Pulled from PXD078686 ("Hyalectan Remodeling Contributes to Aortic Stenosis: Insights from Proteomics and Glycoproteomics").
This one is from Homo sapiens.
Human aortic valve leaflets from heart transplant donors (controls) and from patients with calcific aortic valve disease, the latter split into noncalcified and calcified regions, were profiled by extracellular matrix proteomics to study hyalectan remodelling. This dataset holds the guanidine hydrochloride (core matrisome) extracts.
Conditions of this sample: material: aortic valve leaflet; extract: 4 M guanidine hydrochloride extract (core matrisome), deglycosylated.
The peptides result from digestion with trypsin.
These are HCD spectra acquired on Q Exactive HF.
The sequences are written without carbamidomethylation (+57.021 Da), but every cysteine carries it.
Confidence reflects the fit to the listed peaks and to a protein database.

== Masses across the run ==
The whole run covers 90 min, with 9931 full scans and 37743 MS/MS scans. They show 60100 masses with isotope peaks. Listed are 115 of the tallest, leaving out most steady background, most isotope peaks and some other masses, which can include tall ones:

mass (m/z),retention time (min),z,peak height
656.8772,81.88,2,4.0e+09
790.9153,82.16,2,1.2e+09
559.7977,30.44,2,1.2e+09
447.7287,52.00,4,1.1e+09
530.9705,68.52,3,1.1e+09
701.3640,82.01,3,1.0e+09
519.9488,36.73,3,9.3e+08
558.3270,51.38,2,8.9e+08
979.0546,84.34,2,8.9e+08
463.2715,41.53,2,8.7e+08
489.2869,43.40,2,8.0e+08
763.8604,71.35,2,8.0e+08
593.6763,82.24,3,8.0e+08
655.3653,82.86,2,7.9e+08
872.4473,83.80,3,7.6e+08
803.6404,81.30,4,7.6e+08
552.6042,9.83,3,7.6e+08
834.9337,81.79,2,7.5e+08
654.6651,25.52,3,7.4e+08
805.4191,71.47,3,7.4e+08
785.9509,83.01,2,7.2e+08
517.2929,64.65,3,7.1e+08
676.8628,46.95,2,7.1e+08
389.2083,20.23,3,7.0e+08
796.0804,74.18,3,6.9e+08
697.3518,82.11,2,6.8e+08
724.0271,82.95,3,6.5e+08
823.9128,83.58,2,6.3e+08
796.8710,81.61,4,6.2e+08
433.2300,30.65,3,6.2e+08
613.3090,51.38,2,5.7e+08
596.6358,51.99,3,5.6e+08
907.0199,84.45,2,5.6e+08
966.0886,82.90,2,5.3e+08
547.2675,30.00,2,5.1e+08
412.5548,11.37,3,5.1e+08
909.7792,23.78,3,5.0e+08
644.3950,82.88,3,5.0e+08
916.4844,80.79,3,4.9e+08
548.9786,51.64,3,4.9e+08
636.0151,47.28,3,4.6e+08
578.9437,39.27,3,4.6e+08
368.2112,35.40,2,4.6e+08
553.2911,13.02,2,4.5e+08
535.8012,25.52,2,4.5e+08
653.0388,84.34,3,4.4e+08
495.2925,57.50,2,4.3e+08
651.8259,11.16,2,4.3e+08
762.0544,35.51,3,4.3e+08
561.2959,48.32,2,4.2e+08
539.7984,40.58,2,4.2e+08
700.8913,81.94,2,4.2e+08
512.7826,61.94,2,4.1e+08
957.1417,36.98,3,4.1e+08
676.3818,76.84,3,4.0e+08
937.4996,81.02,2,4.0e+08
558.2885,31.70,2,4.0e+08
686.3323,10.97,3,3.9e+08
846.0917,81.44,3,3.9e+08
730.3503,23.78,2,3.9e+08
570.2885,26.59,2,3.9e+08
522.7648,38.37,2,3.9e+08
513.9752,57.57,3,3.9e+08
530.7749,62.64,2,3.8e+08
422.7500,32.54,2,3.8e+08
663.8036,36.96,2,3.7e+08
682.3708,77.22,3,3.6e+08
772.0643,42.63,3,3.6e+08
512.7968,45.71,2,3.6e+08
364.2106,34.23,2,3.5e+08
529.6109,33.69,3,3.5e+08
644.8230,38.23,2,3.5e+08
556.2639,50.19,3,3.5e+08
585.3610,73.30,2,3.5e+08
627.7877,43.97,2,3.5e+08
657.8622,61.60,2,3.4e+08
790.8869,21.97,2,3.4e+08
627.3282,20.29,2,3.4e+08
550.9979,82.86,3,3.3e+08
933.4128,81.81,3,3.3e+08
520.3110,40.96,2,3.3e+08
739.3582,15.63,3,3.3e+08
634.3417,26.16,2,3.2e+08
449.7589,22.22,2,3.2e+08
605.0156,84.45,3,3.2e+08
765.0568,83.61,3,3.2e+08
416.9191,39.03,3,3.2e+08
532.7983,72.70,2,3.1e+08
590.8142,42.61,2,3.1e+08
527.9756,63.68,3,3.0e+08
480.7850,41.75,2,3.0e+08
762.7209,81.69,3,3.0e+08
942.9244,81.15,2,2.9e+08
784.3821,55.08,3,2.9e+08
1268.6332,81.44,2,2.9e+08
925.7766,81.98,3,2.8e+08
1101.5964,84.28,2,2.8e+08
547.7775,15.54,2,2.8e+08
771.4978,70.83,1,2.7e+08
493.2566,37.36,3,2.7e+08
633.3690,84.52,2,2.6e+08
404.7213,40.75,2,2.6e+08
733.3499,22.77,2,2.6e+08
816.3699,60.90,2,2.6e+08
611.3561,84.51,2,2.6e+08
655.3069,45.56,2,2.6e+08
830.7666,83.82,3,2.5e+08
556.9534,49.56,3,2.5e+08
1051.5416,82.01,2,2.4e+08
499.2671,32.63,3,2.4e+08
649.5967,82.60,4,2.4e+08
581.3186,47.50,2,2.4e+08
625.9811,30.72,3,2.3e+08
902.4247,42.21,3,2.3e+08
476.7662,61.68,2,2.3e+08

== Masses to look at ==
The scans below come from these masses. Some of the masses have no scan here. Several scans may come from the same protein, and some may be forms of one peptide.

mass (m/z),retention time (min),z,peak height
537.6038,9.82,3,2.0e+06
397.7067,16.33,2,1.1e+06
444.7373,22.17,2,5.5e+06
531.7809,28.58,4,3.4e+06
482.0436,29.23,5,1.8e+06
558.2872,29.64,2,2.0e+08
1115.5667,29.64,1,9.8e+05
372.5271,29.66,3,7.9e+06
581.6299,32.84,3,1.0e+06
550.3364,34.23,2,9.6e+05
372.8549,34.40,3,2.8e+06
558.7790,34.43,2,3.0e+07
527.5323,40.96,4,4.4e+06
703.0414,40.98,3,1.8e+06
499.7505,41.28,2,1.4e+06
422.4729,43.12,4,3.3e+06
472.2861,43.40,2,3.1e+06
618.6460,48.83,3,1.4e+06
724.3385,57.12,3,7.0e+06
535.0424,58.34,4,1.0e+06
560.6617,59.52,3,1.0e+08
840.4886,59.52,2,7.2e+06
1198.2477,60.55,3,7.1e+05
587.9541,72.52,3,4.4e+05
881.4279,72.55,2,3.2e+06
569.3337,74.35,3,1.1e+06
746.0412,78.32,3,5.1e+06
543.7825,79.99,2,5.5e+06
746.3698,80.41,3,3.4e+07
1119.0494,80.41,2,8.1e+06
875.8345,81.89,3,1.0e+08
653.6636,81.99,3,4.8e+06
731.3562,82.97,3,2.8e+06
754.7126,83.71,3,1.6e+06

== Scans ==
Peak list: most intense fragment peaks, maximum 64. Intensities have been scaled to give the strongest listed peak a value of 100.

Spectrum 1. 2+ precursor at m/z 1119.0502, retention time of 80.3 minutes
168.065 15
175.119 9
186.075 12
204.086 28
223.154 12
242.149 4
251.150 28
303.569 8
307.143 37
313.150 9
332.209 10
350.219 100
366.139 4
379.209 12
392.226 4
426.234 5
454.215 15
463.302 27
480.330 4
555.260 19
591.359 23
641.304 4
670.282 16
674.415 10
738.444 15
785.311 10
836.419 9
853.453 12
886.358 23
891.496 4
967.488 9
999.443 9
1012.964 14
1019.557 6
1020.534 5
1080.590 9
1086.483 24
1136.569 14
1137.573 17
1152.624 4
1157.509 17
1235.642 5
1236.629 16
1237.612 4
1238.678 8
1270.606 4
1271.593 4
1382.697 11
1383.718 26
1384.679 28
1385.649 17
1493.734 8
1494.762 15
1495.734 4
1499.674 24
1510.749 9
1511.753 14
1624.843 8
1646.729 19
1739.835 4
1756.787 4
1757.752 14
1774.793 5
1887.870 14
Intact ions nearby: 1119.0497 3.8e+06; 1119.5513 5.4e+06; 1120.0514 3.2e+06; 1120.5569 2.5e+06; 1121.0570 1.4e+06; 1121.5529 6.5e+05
Leading candidate: VIHLQFN[Deamidated]NIASITDDTFCK 95%
Peaks accounted for:
- internal IH-CO, 223.15
- internal LQ, 242.15
- internal IH, 251.15
- y2, 307.14
- b3-H2O, 332.21
- b3, 350.22
- internal HLQ, 379.21
- y3, 454.22
- b4, 463.30
- y4, 555.26
- b5, 591.36
- y5, 670.28
- y6, 785.31
- b7-NH3, 836.42
- b7, 853.45
- y7, 886.36
- b8, 967.49
- y8, 999.44
- y17++, 1012.96
- b9, 1080.59
- y9, 1086.48
- y10, 1157.51
- y11, 1270.61
- y13, 1499.67
- y14, 1646.73
- y15-H2O, 1756.79
- y15-NH3, 1757.75
- y15, 1774.79
- y16, 1887.87

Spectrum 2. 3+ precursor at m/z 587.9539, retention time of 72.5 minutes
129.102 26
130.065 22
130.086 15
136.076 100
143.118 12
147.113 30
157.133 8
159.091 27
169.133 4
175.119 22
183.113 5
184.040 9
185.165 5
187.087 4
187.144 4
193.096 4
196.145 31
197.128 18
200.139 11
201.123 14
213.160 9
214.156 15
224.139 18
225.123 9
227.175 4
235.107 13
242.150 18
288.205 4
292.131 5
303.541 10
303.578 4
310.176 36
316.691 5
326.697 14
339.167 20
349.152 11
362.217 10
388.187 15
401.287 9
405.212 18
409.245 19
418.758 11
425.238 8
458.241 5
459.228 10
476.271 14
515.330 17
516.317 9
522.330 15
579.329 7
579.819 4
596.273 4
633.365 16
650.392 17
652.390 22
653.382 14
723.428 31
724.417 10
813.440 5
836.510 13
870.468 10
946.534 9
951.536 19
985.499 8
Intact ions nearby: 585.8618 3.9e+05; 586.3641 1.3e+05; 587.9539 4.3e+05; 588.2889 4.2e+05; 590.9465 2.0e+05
Leading candidate: QLYAWDDGYQIVYK 99%
Peaks accounted for:
- y1-H2O, 129.10
- y1-NH3, 130.09
- immonium Y, 136.08
- y1, 147.11
- immonium W, 159.09
- internal IV-CO, 185.17
- internal IV, 213.16
- a2, 214.16
- b2-H2O, 224.14
- b2-NH3, 225.12
- internal YA, 235.11
- b2, 242.15
- internal YQ, 292.13
- y2, 310.18
- internal GYQ, 349.15
- b3-NH3, 388.19
- b3, 405.21
- y3, 409.25
- b4-H2O, 458.24
- b4-NH3, 459.23
- y4, 522.33
- y5-NH3, 633.37
- y5, 650.39
- y6, 813.44
- y7, 870.47
- y8, 985.50

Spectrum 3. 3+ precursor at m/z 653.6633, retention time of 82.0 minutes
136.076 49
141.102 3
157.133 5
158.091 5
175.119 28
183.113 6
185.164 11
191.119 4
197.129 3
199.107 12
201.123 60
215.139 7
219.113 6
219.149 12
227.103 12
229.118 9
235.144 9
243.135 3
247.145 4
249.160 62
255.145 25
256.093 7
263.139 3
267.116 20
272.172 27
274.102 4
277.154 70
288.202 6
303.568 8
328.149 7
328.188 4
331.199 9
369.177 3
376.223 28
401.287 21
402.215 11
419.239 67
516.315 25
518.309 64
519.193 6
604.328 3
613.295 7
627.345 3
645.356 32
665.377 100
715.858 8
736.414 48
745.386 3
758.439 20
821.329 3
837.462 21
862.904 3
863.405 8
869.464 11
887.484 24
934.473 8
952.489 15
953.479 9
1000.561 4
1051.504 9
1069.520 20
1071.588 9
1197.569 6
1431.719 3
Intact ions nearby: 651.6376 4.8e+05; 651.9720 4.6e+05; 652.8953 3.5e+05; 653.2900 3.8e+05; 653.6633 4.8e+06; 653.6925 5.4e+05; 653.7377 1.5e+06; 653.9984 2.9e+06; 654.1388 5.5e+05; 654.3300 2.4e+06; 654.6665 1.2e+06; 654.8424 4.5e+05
Leading candidate: IYVLDGTQN[Deamidated]DTAFVFPR at M+2 60%; alternatively IYVLDGTQ[Deamidated]NDTAFVFPR at M+2 30%
Peaks accounted for, assuming the first:
- immonium Y, 136.08
- y1-NH3, 158.09
- y1, 175.12
- internal AF-CO, 191.12
- internal LD-CO, 201.12
- internal AF, 219.11
- internal FV-CO, 219.15
- internal LD, 229.12
- internal YV-CO, 235.14
- internal FV, 247.15
- a2, 249.16
- y2-NH3, 255.15
- internal DGT-H2O, 256.09
- internal YV, 263.14
- y2, 272.17
- internal DGT, 274.10
- b2, 277.15
- internal VLD, 328.19
- b3, 376.22
- y3-NH3, 402.22
- y3, 419.24
- y4, 518.31
- b5, 604.33
- y5, 665.38
- y6, 736.41
- y7, 837.46
- y8-H2O, 934.47
- y8, 952.49

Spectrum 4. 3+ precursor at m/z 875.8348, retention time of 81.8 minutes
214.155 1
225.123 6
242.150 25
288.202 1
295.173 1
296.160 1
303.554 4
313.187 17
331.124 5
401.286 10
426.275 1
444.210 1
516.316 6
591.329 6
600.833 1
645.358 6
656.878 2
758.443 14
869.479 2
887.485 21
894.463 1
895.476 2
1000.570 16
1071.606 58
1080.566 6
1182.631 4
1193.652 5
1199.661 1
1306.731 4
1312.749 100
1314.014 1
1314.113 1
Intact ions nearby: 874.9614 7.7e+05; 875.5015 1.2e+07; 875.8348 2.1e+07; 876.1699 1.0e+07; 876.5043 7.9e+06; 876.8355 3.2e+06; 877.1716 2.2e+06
Leading candidate: unknown

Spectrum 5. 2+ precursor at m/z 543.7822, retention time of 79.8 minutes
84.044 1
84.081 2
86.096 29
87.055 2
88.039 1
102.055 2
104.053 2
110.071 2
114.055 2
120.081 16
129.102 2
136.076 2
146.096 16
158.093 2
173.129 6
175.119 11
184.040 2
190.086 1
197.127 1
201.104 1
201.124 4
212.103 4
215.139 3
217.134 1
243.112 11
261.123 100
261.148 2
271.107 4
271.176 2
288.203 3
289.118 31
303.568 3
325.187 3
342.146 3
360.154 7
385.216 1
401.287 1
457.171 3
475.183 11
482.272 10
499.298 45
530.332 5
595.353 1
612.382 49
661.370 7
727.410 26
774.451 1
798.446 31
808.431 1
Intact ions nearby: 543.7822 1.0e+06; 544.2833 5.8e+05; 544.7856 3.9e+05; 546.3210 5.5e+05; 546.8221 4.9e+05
Leading candidate: [Delta:H(2)C(2)]-DFADIPNLR 85%; alternatively anything else 15%
Peaks accounted for:
- immonium L/I, 86.10
- immonium N, 87.06
- immonium D, 88.04
- a1, 114.06
- immonium F, 120.08
- y1-NH3, 158.09
- y1, 175.12
- internal PN, 212.10
- a2, 261.12
- b2-H2O, 271.11
- y2-NH3, 271.18
- y2, 288.20
- b2, 289.12
- internal IPN, 325.19
- b3-H2O, 342.15
- b3, 360.15
- y3-NH3, 385.22
- b4-H2O, 457.17
- b4, 475.18
- y4-NH3, 482.27
- y4, 499.30
- y5-NH3, 595.35
- y5, 612.38
- y6, 727.41
- y7, 798.45

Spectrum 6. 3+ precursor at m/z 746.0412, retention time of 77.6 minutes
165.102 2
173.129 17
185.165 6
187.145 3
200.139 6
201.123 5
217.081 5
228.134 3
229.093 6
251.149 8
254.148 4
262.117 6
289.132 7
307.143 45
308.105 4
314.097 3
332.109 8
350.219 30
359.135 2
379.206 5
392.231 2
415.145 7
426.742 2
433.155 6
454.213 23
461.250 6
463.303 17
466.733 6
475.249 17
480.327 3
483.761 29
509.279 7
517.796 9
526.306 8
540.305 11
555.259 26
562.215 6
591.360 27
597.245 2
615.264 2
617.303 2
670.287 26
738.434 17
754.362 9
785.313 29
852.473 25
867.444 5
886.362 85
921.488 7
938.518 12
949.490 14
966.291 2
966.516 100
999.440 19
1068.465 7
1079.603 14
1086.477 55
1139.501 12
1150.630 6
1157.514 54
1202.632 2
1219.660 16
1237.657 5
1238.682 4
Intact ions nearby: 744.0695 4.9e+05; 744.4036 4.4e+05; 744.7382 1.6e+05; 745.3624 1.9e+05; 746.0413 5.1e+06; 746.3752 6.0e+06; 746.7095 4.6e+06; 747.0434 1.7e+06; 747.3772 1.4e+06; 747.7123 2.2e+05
Against scan 1, this peptide measures about 0.98 Da lighter. Shared peaks include that scan's y3, y4, y5, y6, y7, y8, y9 and y10. Shifted by that mass: scan 1's b7 to 852.47, b8 to 966.52, b9 to 1079.60.
Leading candidate: VIHLQFNNIASITDDTFCK 99%
Peaks accounted for:
- internal SI-CO, 173.13
- a2, 185.17
- internal NI-CO, 200.14
- internal SI, 201.12
- internal TD, 217.08
- internal NI, 228.13
- internal NN, 229.09
- internal IH, 251.15
- internal FN, 262.12
- y2-H2O, 289.13
- y2, 307.14
- internal FC, 308.11
- internal TDD-H2O, 314.10
- internal TDD, 332.11
- b3, 350.22
- internal HLQ, 379.21
- b7++, 426.74
- internal TDDT, 433.16
- y3, 454.21
- b4, 463.30
- b8-NH3++, 475.25
- b8++, 483.76
- b9++, 540.31
- y4, 555.26
- b5, 591.36
- y5, 670.29
- b6, 738.43
- y6, 785.31
- b7, 852.47
- y7, 886.36
- a8, 938.52
- b8-NH3, 949.49
- b8, 966.52
- y8, 999.44
- y9-H2O, 1068.47
- b9, 1079.60
- y9, 1086.48
- y10-H2O, 1139.50
- b10, 1150.63
- y10, 1157.51
- b11-H2O, 1219.66
- b11, 1237.66

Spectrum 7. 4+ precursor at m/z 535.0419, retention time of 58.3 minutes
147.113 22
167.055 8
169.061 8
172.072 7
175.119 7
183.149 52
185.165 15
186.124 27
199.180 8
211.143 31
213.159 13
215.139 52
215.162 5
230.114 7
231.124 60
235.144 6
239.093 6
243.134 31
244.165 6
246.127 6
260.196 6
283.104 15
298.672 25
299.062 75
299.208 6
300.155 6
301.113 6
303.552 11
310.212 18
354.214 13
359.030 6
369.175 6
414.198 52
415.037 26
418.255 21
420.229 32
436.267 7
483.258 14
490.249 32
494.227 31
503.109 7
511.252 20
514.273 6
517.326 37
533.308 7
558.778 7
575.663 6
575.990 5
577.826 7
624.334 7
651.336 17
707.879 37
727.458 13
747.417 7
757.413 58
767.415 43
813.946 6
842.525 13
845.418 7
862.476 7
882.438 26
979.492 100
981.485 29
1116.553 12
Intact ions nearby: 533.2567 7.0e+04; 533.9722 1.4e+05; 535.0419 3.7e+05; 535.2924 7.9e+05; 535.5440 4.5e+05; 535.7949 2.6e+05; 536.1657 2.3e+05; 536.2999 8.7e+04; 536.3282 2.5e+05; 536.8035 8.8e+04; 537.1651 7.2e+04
Leading candidate: LEGNPIVLGKHPN[Deamidated]SFICLK 99%
Peaks accounted for:
- y1, 147.11
- internal GN, 172.07
- internal PI-CO, 183.15
- internal IV-CO, 185.17
- internal GK, 186.12
- internal PI, 211.14
- internal IV, 213.16
- a2, 215.14
- b2, 243.13
- y2, 260.20
- internal EGN-H2O, 283.10
- internal LGK, 299.21
- b3, 300.16
- internal EGN, 301.11
- internal PIV, 310.21
- b4, 414.20
- y3, 420.23
- internal LGKH, 436.27
- a5, 483.26
- y8++, 490.25
- b5-NH3, 494.23
- b5, 511.25
- y4, 533.31
- y9++, 558.78
- b6, 624.33
- y11++, 651.34
- y12++, 707.88
- y13++, 757.41
- y6, 767.42
- y15++, 862.48
- y7, 882.44
- y8, 979.49
- y9, 1116.55

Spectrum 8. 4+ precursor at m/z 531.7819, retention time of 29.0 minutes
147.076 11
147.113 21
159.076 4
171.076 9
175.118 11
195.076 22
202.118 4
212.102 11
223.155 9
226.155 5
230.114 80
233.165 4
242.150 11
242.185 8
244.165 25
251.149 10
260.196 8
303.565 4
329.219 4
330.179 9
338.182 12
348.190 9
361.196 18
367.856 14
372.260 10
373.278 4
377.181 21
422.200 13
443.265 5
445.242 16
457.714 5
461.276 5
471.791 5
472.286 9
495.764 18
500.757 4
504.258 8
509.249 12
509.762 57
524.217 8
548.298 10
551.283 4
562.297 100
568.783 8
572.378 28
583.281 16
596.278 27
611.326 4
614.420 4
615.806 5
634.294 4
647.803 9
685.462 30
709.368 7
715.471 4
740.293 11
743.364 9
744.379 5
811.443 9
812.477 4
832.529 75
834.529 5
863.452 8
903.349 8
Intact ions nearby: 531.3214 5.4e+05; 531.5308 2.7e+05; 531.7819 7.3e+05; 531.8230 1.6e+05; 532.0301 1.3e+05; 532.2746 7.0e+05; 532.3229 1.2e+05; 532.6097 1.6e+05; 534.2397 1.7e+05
Leading candidate: RPPGRPGGGGEM[Oxidation]ENTLQLIK at M+1 85%; alternatively anything else 15%
Peaks accounted for:
- y1, 147.11
- y2-H2O, 242.19
- y2, 260.20
- y3, 373.28
- b10++, 445.24
- b11-H2O++, 500.76
- b11++, 509.76
- b12++, 583.28
- y5, 614.42
- b13++, 647.80
- y6, 715.47
- y7-NH3, 812.48

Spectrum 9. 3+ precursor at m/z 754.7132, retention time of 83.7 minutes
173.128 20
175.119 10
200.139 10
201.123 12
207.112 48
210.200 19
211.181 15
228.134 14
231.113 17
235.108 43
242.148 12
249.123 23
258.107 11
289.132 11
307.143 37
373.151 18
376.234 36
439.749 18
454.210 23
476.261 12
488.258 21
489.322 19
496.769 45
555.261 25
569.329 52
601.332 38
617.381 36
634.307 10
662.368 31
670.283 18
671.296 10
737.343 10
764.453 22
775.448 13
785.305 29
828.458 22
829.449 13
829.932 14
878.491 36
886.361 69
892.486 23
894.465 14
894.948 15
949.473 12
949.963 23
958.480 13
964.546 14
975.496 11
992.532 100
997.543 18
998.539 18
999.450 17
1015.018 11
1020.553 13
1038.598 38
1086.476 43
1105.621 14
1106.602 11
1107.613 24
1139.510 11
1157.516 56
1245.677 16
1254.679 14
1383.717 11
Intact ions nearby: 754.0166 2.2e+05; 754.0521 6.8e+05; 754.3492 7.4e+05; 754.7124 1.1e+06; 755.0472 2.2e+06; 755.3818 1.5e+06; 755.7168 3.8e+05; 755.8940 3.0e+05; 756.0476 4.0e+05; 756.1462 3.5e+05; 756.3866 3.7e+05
Compared with scan 6, the neutral mass is about 26.02 Da heavier. Recurring here: scan 6's y3, y4, y5, y6, y7, y8, y9 and y10. Shifted by that mass: that scan's b3 to 376.23, b4 to 489.32, b5 to 617.38, b6 to 764.45, b7 to 878.49.
Leading candidate: [Delta:H(2)C(2)]-VIHLQFNNIASITDDTFCK 75%; alternatively anything else 25%
Peaks accounted for:
- internal SI-CO, 173.13
- internal NI-CO, 200.14
- internal SI, 201.12
- a2, 211.18
- internal NI, 228.13
- internal TF-H2O, 231.11
- internal LQ, 242.15
- internal TF, 249.12
- y2-H2O, 289.13
- y2, 307.14
- b3, 376.23
- b7++, 439.75
- y3, 454.21
- b8-NH3++, 488.26
- b4, 489.32
- b8++, 496.77
- y4, 555.26
- b5, 617.38
- y5, 670.28
- b6, 764.45
- y6, 785.31
- b7, 878.49
- y7, 886.36
- b8-NH3, 975.50
- b8, 992.53
- y8, 999.45
- y9, 1086.48
- b9, 1105.62
- y10-H2O, 1139.51
- y10, 1157.52
- b11-H2O, 1245.68

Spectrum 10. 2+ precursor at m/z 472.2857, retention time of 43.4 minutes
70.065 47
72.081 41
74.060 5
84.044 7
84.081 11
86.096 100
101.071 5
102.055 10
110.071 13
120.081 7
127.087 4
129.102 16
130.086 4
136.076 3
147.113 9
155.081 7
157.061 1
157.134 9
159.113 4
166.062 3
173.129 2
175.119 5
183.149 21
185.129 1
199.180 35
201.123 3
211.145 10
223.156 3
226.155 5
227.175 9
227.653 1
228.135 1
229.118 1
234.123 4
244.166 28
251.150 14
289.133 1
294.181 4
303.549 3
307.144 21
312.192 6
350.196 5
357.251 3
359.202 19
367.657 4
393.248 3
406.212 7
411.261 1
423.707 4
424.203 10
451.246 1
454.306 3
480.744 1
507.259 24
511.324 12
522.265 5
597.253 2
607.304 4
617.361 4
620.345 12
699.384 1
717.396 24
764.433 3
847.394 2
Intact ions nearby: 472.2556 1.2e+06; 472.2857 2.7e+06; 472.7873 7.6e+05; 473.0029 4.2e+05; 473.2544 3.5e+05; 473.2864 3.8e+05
Leading candidate: ILPLTVCK 99%
Peaks accounted for:
- immonium P, 70.07
- immonium V, 72.08
- immonium T, 74.06
- immonium K-NH3, 84.08
- immonium L/I, 86.10
- y1-H2O, 129.10
- y1-NH3, 130.09
- y1, 147.11
- internal TV-CO, 173.13
- internal LP-CO, 183.15
- a2, 199.18
- internal TV, 201.12
- internal LP, 211.15
- b2, 227.18
- y2-H2O, 289.13
- internal PLT-H2O, 294.18
- y2, 307.14
- internal PLT, 312.19
- y6-H2O++, 350.20
- y6++, 359.20
- y3, 406.21
- internal PLTV, 411.26
- y4, 507.26
- y5, 620.35
- y6-H2O, 699.38
- y6, 717.40

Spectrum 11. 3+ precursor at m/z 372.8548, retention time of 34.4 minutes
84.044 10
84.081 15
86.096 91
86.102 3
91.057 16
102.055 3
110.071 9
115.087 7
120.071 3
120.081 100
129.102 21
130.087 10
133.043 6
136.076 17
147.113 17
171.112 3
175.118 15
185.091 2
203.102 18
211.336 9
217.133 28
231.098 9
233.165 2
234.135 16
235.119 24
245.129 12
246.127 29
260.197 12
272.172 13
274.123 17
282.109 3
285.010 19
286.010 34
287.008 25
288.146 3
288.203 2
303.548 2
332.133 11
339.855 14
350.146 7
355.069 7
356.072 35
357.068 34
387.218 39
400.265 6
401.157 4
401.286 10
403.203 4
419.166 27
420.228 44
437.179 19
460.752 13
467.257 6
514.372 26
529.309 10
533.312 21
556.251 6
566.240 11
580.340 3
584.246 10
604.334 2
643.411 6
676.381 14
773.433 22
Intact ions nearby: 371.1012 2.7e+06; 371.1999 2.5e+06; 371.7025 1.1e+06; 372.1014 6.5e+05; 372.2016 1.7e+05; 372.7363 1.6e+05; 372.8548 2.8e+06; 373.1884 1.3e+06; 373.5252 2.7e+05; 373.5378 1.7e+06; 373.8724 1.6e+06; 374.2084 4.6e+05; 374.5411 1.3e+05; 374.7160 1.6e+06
Against scan 7, this peptide measures about 1020.60 Da lighter. Shared peaks include that scan's y1, y2, y3 and y4.
Leading candidate: HPN[Deamidated]SFICLK 99%
Peaks accounted for:
- immonium K-NH3, 84.08
- immonium L/I, 86.10
- immonium H, 110.07
- immonium F, 120.08
- y1-H2O, 129.10
- y1-NH3, 130.09
- immonium C(cam), 133.04
- y1, 147.11
- b2, 235.12
- y2, 260.20
- b3-H2O, 332.13
- b3, 350.15
- y3-NH3, 403.20
- b4-H2O, 419.17
- y3, 420.23
- b4, 437.18
- y4, 533.31
- a5, 556.25
- b5-H2O, 566.24
- b5, 584.25

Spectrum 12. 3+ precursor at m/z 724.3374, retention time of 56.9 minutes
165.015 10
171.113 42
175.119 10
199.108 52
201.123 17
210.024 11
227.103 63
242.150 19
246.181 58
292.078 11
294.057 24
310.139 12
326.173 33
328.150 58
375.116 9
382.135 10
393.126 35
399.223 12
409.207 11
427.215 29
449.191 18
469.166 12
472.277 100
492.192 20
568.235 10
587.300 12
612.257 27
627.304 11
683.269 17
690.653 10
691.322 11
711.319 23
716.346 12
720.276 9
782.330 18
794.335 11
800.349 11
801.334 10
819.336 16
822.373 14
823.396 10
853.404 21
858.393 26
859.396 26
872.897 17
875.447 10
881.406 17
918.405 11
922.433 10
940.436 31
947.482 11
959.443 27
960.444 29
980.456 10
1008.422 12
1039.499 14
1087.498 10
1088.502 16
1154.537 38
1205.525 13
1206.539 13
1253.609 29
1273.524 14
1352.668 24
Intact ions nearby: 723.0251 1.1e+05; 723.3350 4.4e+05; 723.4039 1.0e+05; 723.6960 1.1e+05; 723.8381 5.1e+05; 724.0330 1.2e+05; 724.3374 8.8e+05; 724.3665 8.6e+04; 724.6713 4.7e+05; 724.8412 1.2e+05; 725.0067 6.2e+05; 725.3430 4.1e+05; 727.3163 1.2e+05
Leading candidate: DDIENMVKNAEKYAEEDR at M+2 30%; alternatively anything else 70%
Peaks accounted for:
- y1, 175.12
- y5++, 310.14
- y6, 782.33
- b16++, 940.44
- y10-H2O, 1206.54
- y11, 1352.67

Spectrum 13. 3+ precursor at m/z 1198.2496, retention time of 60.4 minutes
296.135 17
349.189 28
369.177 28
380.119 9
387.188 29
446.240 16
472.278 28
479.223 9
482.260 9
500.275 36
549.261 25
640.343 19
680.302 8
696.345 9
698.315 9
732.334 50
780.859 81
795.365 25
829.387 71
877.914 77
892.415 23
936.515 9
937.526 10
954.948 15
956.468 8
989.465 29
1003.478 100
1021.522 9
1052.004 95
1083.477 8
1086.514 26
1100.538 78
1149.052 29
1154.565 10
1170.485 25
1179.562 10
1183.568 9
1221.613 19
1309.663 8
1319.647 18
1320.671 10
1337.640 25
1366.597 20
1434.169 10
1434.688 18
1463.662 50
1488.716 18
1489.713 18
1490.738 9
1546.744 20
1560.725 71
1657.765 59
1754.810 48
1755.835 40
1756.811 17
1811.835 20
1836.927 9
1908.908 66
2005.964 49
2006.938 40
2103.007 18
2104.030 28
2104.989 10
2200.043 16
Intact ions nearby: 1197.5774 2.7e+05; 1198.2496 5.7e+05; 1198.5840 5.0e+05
Leading candidate: no confident match

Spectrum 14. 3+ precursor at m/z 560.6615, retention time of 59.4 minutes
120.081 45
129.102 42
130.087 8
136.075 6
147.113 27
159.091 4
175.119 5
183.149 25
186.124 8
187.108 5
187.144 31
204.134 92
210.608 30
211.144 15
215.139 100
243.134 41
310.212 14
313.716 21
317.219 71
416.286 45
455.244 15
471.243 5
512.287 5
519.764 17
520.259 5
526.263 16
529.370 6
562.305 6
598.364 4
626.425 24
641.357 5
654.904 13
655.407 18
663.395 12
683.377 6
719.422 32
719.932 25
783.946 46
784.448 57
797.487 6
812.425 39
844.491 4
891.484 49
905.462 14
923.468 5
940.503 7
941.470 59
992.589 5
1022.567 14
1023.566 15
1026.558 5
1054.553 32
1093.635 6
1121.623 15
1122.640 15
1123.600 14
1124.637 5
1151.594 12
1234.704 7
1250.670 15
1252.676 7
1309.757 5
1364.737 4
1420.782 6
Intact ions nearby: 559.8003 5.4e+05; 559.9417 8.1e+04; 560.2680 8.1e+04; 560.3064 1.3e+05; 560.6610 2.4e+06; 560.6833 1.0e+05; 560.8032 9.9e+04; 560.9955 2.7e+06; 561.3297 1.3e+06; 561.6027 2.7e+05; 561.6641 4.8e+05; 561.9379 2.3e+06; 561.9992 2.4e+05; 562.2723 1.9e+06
Leading candidate: IEEIRLEGNPIVLGK 99%
Peaks accounted for:
- y1-H2O, 129.10
- y1-NH3, 130.09
- y1, 147.11
- internal PI-CO, 183.15
- y2-H2O, 186.12
- y2-NH3, 187.11
- y2, 204.13
- internal PI, 211.14
- a2, 215.14
- b2, 243.13
- internal PIV, 310.21
- y6++, 313.72
- y3, 317.22
- y4, 416.29
- y5, 529.37
- y11++, 598.36
- y6, 626.43
- b5, 641.36
- y12++, 654.90
- y12++ isotope, 655.41
- y13++, 719.42
- y14++, 783.95
- y14++ isotope, 784.45
- y8, 797.49
- b8, 940.50
- a9, 1026.56
- b9, 1054.55
- b10, 1151.59

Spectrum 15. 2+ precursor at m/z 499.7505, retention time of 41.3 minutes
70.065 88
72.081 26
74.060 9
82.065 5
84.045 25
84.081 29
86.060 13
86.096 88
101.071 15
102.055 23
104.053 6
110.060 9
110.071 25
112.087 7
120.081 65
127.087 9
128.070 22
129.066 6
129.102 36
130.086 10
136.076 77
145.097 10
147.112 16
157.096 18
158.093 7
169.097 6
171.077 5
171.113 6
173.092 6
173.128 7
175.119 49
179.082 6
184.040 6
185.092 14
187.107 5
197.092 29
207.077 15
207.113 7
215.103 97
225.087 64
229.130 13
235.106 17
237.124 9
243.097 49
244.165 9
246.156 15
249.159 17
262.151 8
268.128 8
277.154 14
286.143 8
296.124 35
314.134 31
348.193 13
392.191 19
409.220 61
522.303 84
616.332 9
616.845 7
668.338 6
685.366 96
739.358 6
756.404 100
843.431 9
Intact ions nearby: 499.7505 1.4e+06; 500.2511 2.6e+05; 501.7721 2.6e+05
Leading candidate: [Delta:H(2)C(2)]-ESAYLYAR 90%
Peaks accounted for:
- immonium E-H2O, 84.05
- immonium L/I, 86.10
- immonium E, 102.06
- immonium R-NH3, 112.09
- a1, 128.07
- immonium Y, 136.08
- y1-NH3, 158.09
- y1, 175.12
- internal AY-CO, 207.11
- a2, 215.10
- b2-H2O, 225.09
- y2-NH3, 229.13
- internal AY, 235.11
- b2, 243.10
- y2, 246.16
- internal YL-CO, 249.16
- internal YL, 277.15
- a3, 286.14
- b3-H2O, 296.12
- b3, 314.13
- internal AYL, 348.19
- y3-NH3, 392.19
- y3, 409.22
- y4, 522.30
- y5-NH3, 668.34
- y5, 685.37
- y6, 756.40
- y7, 843.43

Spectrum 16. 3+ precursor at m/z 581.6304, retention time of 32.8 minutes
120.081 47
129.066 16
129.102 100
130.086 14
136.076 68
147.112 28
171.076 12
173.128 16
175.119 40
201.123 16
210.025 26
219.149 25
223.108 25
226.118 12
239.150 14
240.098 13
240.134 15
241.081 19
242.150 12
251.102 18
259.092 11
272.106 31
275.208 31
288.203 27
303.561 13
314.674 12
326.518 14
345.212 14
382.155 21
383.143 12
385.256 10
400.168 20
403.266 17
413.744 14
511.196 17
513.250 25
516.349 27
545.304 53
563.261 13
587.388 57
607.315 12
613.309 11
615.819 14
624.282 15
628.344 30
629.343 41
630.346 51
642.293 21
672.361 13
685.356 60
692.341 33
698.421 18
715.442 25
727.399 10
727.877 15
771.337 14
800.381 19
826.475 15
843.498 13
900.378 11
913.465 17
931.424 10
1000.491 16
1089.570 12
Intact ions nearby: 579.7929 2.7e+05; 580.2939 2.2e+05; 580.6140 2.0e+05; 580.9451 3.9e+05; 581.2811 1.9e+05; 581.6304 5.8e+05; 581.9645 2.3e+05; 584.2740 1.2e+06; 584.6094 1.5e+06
Leading candidate: CKQ[Ammonia-loss]LEEEQQALQKK 75%; alternatively anything else 25%
Peaks accounted for:
- y1-H2O, 129.10
- y1-NH3, 130.09
- y1, 147.11
- b2-NH3, 272.11
- y2, 275.21
- b3-H2O, 382.16
- b3-NH3, 383.14
- y3-H2O, 385.26
- b3, 400.17
- y3, 403.27
- y7-NH3++, 413.74
- b4, 513.25
- y4, 516.35
- y5, 587.39
- y10-NH3++, 607.32
- y10++, 615.82
- b5-H2O, 624.28
- b5, 642.29
- y11++, 672.36
- y6-NH3, 698.42
- y6, 715.44
- y12++, 727.88
- b6, 771.34
- y7-NH3, 826.48
- y7, 843.50
- b7, 900.38

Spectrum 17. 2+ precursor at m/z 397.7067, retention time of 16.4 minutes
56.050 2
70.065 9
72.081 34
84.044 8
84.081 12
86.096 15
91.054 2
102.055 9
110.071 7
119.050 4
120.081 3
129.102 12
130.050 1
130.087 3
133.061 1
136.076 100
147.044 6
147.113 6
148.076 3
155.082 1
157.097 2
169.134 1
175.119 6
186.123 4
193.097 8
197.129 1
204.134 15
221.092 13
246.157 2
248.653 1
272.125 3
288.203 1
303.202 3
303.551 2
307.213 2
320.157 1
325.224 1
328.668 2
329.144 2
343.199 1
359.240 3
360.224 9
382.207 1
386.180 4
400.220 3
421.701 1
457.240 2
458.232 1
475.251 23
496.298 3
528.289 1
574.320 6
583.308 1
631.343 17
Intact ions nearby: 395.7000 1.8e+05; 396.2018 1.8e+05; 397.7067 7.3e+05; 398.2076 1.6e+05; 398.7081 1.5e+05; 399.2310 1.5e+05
Leading candidate: YGVN[Deamidated]GVGK 99%
Peaks accounted for:
- immonium V, 72.08
- immonium K-NH3, 84.08
- y1-H2O, 129.10
- y1-NH3, 130.09
- immonium Y, 136.08
- y1, 147.11
- internal GV, 157.10
- y2-H2O, 186.12
- a2, 193.10
- y2, 204.13
- b2, 221.09
- internal GVN[Deamidated], 272.13
- y3, 303.20
- b3, 320.16
- internal GVN[Deamidated]G, 329.14
- y4-NH3, 343.20
- y4, 360.22
- y5, 475.25
- y6, 574.32
- y7, 631.34

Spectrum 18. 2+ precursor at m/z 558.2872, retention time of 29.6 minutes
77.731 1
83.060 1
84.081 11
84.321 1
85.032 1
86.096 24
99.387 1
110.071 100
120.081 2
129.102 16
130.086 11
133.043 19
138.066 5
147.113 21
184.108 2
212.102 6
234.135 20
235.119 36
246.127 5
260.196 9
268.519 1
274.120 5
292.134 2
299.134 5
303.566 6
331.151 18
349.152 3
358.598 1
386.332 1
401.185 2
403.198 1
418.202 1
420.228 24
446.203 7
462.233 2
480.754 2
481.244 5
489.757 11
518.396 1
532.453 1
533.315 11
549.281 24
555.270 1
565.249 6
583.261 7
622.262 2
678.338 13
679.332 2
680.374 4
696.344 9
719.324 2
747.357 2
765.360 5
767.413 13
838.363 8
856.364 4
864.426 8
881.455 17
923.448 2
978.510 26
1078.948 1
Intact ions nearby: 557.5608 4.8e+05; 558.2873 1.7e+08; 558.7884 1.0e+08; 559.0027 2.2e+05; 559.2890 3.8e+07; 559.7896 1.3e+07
Compared with scan 11, this peptide measures about 0.98 Da lighter. The peaks in common include that scan's b2, y1, y2, y3 and y4. Shifted by that mass: that scan's b5 to 583.26.
Leading candidate: HPNSFICLK 99%
Peaks accounted for:
- immonium K-NH3, 84.08
- immonium L/I, 86.10
- immonium H, 110.07
- immonium F, 120.08
- y1-H2O, 129.10
- y1-NH3, 130.09
- immonium C(cam), 133.04
- y1, 147.11
- internal PN-CO, 184.11
- internal PN, 212.10
- b2, 235.12
- internal IC-CO, 246.13
- y2, 260.20
- internal IC, 274.12
- b5++, 292.13
- internal PNS, 299.13
- b3-H2O, 331.15
- internal NSF, 349.15
- y3-NH3, 403.20
- y3, 420.23
- internal PNSF, 446.20
- internal NSFI, 462.23
- y8-H2O++, 480.75
- y8-NH3++, 481.24
- y8++, 489.76
- y4, 533.32
- precursor-H2O++, 549.28
- a5, 555.27
- b5-H2O, 565.25
- b5, 583.26
- b6-H2O, 678.34
- y5, 680.37
- b6, 696.34
- y6, 767.41
- b7-H2O, 838.36
- b7, 856.36
- y7-NH3, 864.43
- y7, 881.46
- y8, 978.51

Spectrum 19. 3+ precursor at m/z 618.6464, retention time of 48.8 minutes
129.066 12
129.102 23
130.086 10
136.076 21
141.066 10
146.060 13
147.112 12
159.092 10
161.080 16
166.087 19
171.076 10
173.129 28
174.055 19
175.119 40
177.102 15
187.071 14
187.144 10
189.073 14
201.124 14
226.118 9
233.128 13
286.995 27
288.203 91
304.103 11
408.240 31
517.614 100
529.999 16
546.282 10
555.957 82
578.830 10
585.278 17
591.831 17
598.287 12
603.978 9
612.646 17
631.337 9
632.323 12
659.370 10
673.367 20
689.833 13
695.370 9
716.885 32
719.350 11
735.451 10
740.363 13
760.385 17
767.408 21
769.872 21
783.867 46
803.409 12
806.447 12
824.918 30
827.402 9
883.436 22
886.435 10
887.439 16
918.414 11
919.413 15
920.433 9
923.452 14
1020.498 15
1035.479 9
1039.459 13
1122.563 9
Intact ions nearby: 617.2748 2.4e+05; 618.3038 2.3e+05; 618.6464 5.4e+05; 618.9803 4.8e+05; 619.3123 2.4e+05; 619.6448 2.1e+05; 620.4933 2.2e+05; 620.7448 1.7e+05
Leading candidate: AN[Deamidated]DTSYIRDRIEEIR at M+2 50%; alternatively anything else 50%
Peaks accounted for:
- immonium Y, 136.08
- y1, 175.12
- b2, 187.07
- y2, 288.20
- y6++, 408.24
- y12+++, 517.61
- y4, 546.28
- y13+++, 555.96
- y9-NH3++, 591.83
- y5, 659.37
- y10-NH3++, 673.37
- y11-NH3++, 716.89
- y12-NH3++, 767.41
- y13-NH3++, 824.92

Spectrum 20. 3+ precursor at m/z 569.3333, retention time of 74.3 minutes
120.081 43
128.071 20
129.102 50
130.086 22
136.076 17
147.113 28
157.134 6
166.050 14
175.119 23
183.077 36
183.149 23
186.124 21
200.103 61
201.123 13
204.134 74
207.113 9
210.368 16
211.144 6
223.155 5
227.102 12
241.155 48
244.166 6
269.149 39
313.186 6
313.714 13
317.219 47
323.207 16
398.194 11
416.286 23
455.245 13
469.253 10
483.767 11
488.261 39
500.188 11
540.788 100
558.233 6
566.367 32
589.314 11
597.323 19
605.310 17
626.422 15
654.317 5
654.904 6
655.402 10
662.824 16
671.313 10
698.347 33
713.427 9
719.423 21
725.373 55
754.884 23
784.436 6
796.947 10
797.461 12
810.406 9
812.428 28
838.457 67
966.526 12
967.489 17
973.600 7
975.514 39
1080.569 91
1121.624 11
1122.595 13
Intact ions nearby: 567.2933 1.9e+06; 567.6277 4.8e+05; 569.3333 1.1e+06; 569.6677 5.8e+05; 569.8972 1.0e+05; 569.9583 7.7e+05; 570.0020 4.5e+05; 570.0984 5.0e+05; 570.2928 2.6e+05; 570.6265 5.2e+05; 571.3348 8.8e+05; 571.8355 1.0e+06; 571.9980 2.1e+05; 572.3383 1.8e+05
Against scan 14, the neutral mass is about 26.02 Da heavier. The peaks in common include that scan's y1, y2, y3, y4, y6, y6++, y12++ and y13++. Moved by the same mass: scan 14's b2 to 269.15, b8 to 966.53, b9 to 1080.57.
Leading candidate: [Delta:H(2)C(2)]-IEEIRLEGNPIVLGK 60%; alternatively anything else 40%
Peaks accounted for:
- y1-H2O, 129.10
- y1-NH3, 130.09
- y1, 147.11
- y2-H2O, 186.12
- y2, 204.13
- a2, 241.16
- b2, 269.15
- y6++, 313.71
- y3, 317.22
- b3, 398.19
- y4, 416.29
- b8++, 483.77
- b9++, 540.79
- b10++, 589.31
- y6, 626.42
- y12++, 654.90
- y13++, 719.42
- b8, 966.53
- b9, 1080.57

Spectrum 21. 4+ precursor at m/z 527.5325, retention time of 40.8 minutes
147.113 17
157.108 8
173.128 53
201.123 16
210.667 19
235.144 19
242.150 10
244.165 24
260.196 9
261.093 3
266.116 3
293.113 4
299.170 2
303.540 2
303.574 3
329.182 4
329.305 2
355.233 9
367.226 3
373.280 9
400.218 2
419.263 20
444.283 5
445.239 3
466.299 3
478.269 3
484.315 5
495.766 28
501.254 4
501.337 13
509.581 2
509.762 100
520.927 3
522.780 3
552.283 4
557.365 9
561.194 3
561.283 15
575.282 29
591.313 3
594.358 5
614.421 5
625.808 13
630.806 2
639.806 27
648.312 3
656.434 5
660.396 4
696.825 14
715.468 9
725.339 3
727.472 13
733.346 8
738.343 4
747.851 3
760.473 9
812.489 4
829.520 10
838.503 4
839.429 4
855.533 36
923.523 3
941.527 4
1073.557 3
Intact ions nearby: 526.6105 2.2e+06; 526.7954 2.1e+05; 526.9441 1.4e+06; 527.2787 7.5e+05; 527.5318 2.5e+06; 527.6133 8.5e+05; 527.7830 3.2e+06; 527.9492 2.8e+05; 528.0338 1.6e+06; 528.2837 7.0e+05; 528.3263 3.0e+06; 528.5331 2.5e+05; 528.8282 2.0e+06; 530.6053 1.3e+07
Leading candidate: RPPGRPGGGGEMENTLQLIK 99%
Peaks accounted for:
- y1, 147.11
- internal LQ, 242.15
- y2, 260.20
- internal NTL, 329.18
- internal LQL, 355.23
- y3, 373.28
- b10++, 445.24
- y4-NH3, 484.32
- b11-NH3++, 501.25
- y4, 501.34
- b11++, 509.76
- b12++, 575.28
- y5, 614.42
- b13-H2O++, 630.81
- b13++, 639.81
- b14++, 696.83
- y6, 715.47
- b15-H2O++, 738.34
- y7-NH3, 812.49
- y7, 829.52
- y8-NH3, 941.53

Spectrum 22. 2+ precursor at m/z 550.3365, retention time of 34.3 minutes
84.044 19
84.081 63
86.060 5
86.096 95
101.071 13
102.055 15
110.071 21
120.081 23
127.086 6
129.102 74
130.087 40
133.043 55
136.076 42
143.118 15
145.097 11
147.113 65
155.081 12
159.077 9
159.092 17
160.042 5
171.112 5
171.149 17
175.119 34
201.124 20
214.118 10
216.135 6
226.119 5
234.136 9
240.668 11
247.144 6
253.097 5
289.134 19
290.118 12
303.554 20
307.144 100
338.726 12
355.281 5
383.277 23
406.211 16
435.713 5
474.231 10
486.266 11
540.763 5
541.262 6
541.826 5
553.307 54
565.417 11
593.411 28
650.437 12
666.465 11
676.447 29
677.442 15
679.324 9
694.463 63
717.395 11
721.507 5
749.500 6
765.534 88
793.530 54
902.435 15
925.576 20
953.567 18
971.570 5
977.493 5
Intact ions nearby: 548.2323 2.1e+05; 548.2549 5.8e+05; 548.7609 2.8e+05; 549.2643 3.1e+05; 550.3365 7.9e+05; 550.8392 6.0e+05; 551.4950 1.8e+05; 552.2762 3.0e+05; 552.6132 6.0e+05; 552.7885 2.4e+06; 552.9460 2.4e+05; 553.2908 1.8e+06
Against scan 10, the neutral mass is about 156.10 Da heavier. Shared peaks include scan 10's y1, y2, y3 and y6. Moved by the same mass: that scan's b2 to 383.28 (b3 here).
Leading candidate: RILPLTVCK 99%
Peaks accounted for:
- immonium K-NH3, 84.08
- immonium L/I, 86.10
- y1-H2O, 129.10
- y1-NH3, 130.09
- immonium C(cam), 133.04
- y1, 147.11
- internal TV, 201.12
- b4++, 240.67
- y2-H2O, 289.13
- y2-NH3, 290.12
- y2, 307.14
- b6-H2O++, 338.73
- a3, 355.28
- b3, 383.28
- y3, 406.21
- precursor-NH3++, 541.83
- a5, 565.42
- b5, 593.41
- a6, 666.47
- b6-H2O, 676.45
- b6-NH3, 677.44
- b6, 694.46
- y6, 717.40
- a7, 765.53
- b7, 793.53
- b8, 953.57

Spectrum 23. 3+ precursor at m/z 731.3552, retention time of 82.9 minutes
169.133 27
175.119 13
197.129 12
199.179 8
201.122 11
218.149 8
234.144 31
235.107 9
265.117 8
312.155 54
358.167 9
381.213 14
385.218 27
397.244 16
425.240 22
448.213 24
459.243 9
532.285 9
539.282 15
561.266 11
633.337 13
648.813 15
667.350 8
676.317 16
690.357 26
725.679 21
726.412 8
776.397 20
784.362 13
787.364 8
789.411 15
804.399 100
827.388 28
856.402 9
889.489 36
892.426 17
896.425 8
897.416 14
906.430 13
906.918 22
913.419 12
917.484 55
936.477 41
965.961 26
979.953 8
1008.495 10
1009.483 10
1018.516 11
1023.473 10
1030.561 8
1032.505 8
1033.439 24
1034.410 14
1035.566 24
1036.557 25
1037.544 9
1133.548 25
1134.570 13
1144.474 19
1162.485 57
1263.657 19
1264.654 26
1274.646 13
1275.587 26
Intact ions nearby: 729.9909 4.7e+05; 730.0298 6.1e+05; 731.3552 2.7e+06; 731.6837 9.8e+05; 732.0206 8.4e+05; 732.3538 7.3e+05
Leading candidate: RLDFTGNLIEDIEDGTFSK, carrying a sodium ion in place of a proton (+21.982 Da) at an undetermined site 90%
Peaks accounted for:
- y2, 234.14
- internal FS, 235.11
- y3, 381.21
- b3, 385.22
- b8++, 459.24
- b4, 532.29
- y5, 539.28
- b5, 633.34
- b11++, 648.81
- b6, 690.36
- precursor-NH3+++, 725.68
- b7-NH3, 787.36
- b7, 804.40
- b14++, 827.39
- a8, 889.49
- y8, 896.43
- b16-H2O++, 897.42
- b16++, 906.43
- b8, 917.48
- b17++, 979.95
- y18-H2O++, 1009.48
- b18++, 1023.47
- b9, 1030.56
- y9, 1033.44
- y10-H2O, 1144.47
- y10, 1162.49
- y11, 1275.59

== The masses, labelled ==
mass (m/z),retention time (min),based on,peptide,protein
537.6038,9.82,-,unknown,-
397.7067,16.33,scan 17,YGVN[Deamidated]GVGK,SERPINE2
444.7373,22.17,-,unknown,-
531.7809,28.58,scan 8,RPPGRPGGGGEM[Oxidation]ENTLQLIK at M+1,OLFML3
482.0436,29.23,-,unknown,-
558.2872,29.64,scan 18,HPNSFICLK,OGN
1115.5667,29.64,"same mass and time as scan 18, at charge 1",HPNSFICLK,OGN
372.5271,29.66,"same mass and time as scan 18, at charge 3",HPNSFICLK,OGN
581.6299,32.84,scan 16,CKQ[Ammonia-loss]LEEEQQALQKK (uncertain),"TPM2, if the peptide is right"
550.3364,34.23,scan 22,RILPLTVCK,C7
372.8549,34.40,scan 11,HPN[Deamidated]SFICLK,OGN
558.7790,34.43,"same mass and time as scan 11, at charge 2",HPN[Deamidated]SFICLK,OGN
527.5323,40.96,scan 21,RPPGRPGGGGEMENTLQLIK,OLFML3
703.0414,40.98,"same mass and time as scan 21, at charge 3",RPPGRPGGGGEMENTLQLIK,OLFML3
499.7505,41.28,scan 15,[Delta:H(2)C(2)]-ESAYLYAR,OGN
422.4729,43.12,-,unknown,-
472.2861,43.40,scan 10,ILPLTVCK,C7
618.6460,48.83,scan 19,AN[Deamidated]DTSYIRDRIEEIR at M+2 (only a guess),"OGN, if the peptide is right"
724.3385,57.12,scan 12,DDIENMVKNAEKYAEEDR at M+2 (only a guess),"HSPA9, if the peptide is right"
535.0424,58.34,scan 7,LEGNPIVLGKHPN[Deamidated]SFICLK,OGN
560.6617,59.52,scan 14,IEEIRLEGNPIVLGK,OGN
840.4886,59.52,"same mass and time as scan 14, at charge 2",IEEIRLEGNPIVLGK,OGN
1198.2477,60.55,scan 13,unknown,-
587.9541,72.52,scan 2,QLYAWDDGYQIVYK,OLFML3
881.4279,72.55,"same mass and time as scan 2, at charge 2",QLYAWDDGYQIVYK,OLFML3
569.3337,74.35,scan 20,[Delta:H(2)C(2)]-IEEIRLEGNPIVLGK (uncertain),"OGN, if the peptide is right"
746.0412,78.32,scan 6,VIHLQFNNIASITDDTFCK,OGN
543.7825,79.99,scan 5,[Delta:H(2)C(2)]-DFADIPNLR,OGN
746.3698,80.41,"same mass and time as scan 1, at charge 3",VIHLQFN[Deamidated]NIASITDDTFCK,OGN
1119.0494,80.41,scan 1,VIHLQFN[Deamidated]NIASITDDTFCK,OGN
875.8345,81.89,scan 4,unknown,-
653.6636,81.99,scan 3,IYVLDGTQN[Deamidated]DTAFVFPR at M+2 (uncertain),OLFML3
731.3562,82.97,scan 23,RLDFTGNLIEDIEDGTFSK with a sodium ion in place of a proton (+21.982 Da); the site is not settled,OGN
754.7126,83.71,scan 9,[Delta:H(2)C(2)]-VIHLQFNNIASITDDTFCK (uncertain),"OGN, if the peptide is right"

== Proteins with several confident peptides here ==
- Scans 1, 5, 6, 7, 11, 14, 15, 18 and 23: 7 peptides of Mimecan (OGN, P20774). These scans cover residues 120-127, 138-165, 238-256 and 267-290 of its 298 residues. Scans 9, 19 and 20 may belong here too.
- Scans 2, 3, 8 and 21: 3 peptides of Olfactomedin-like protein 3 (OLFML3, Q9NRN5). These scans cover residues 169-185, 224-243 and 383-396 of its 406 residues.
- Scans 10 and 22: 2 peptides of Complement component C7 (C7, P10643). These scans cover residues 736-744 of its 843 residues.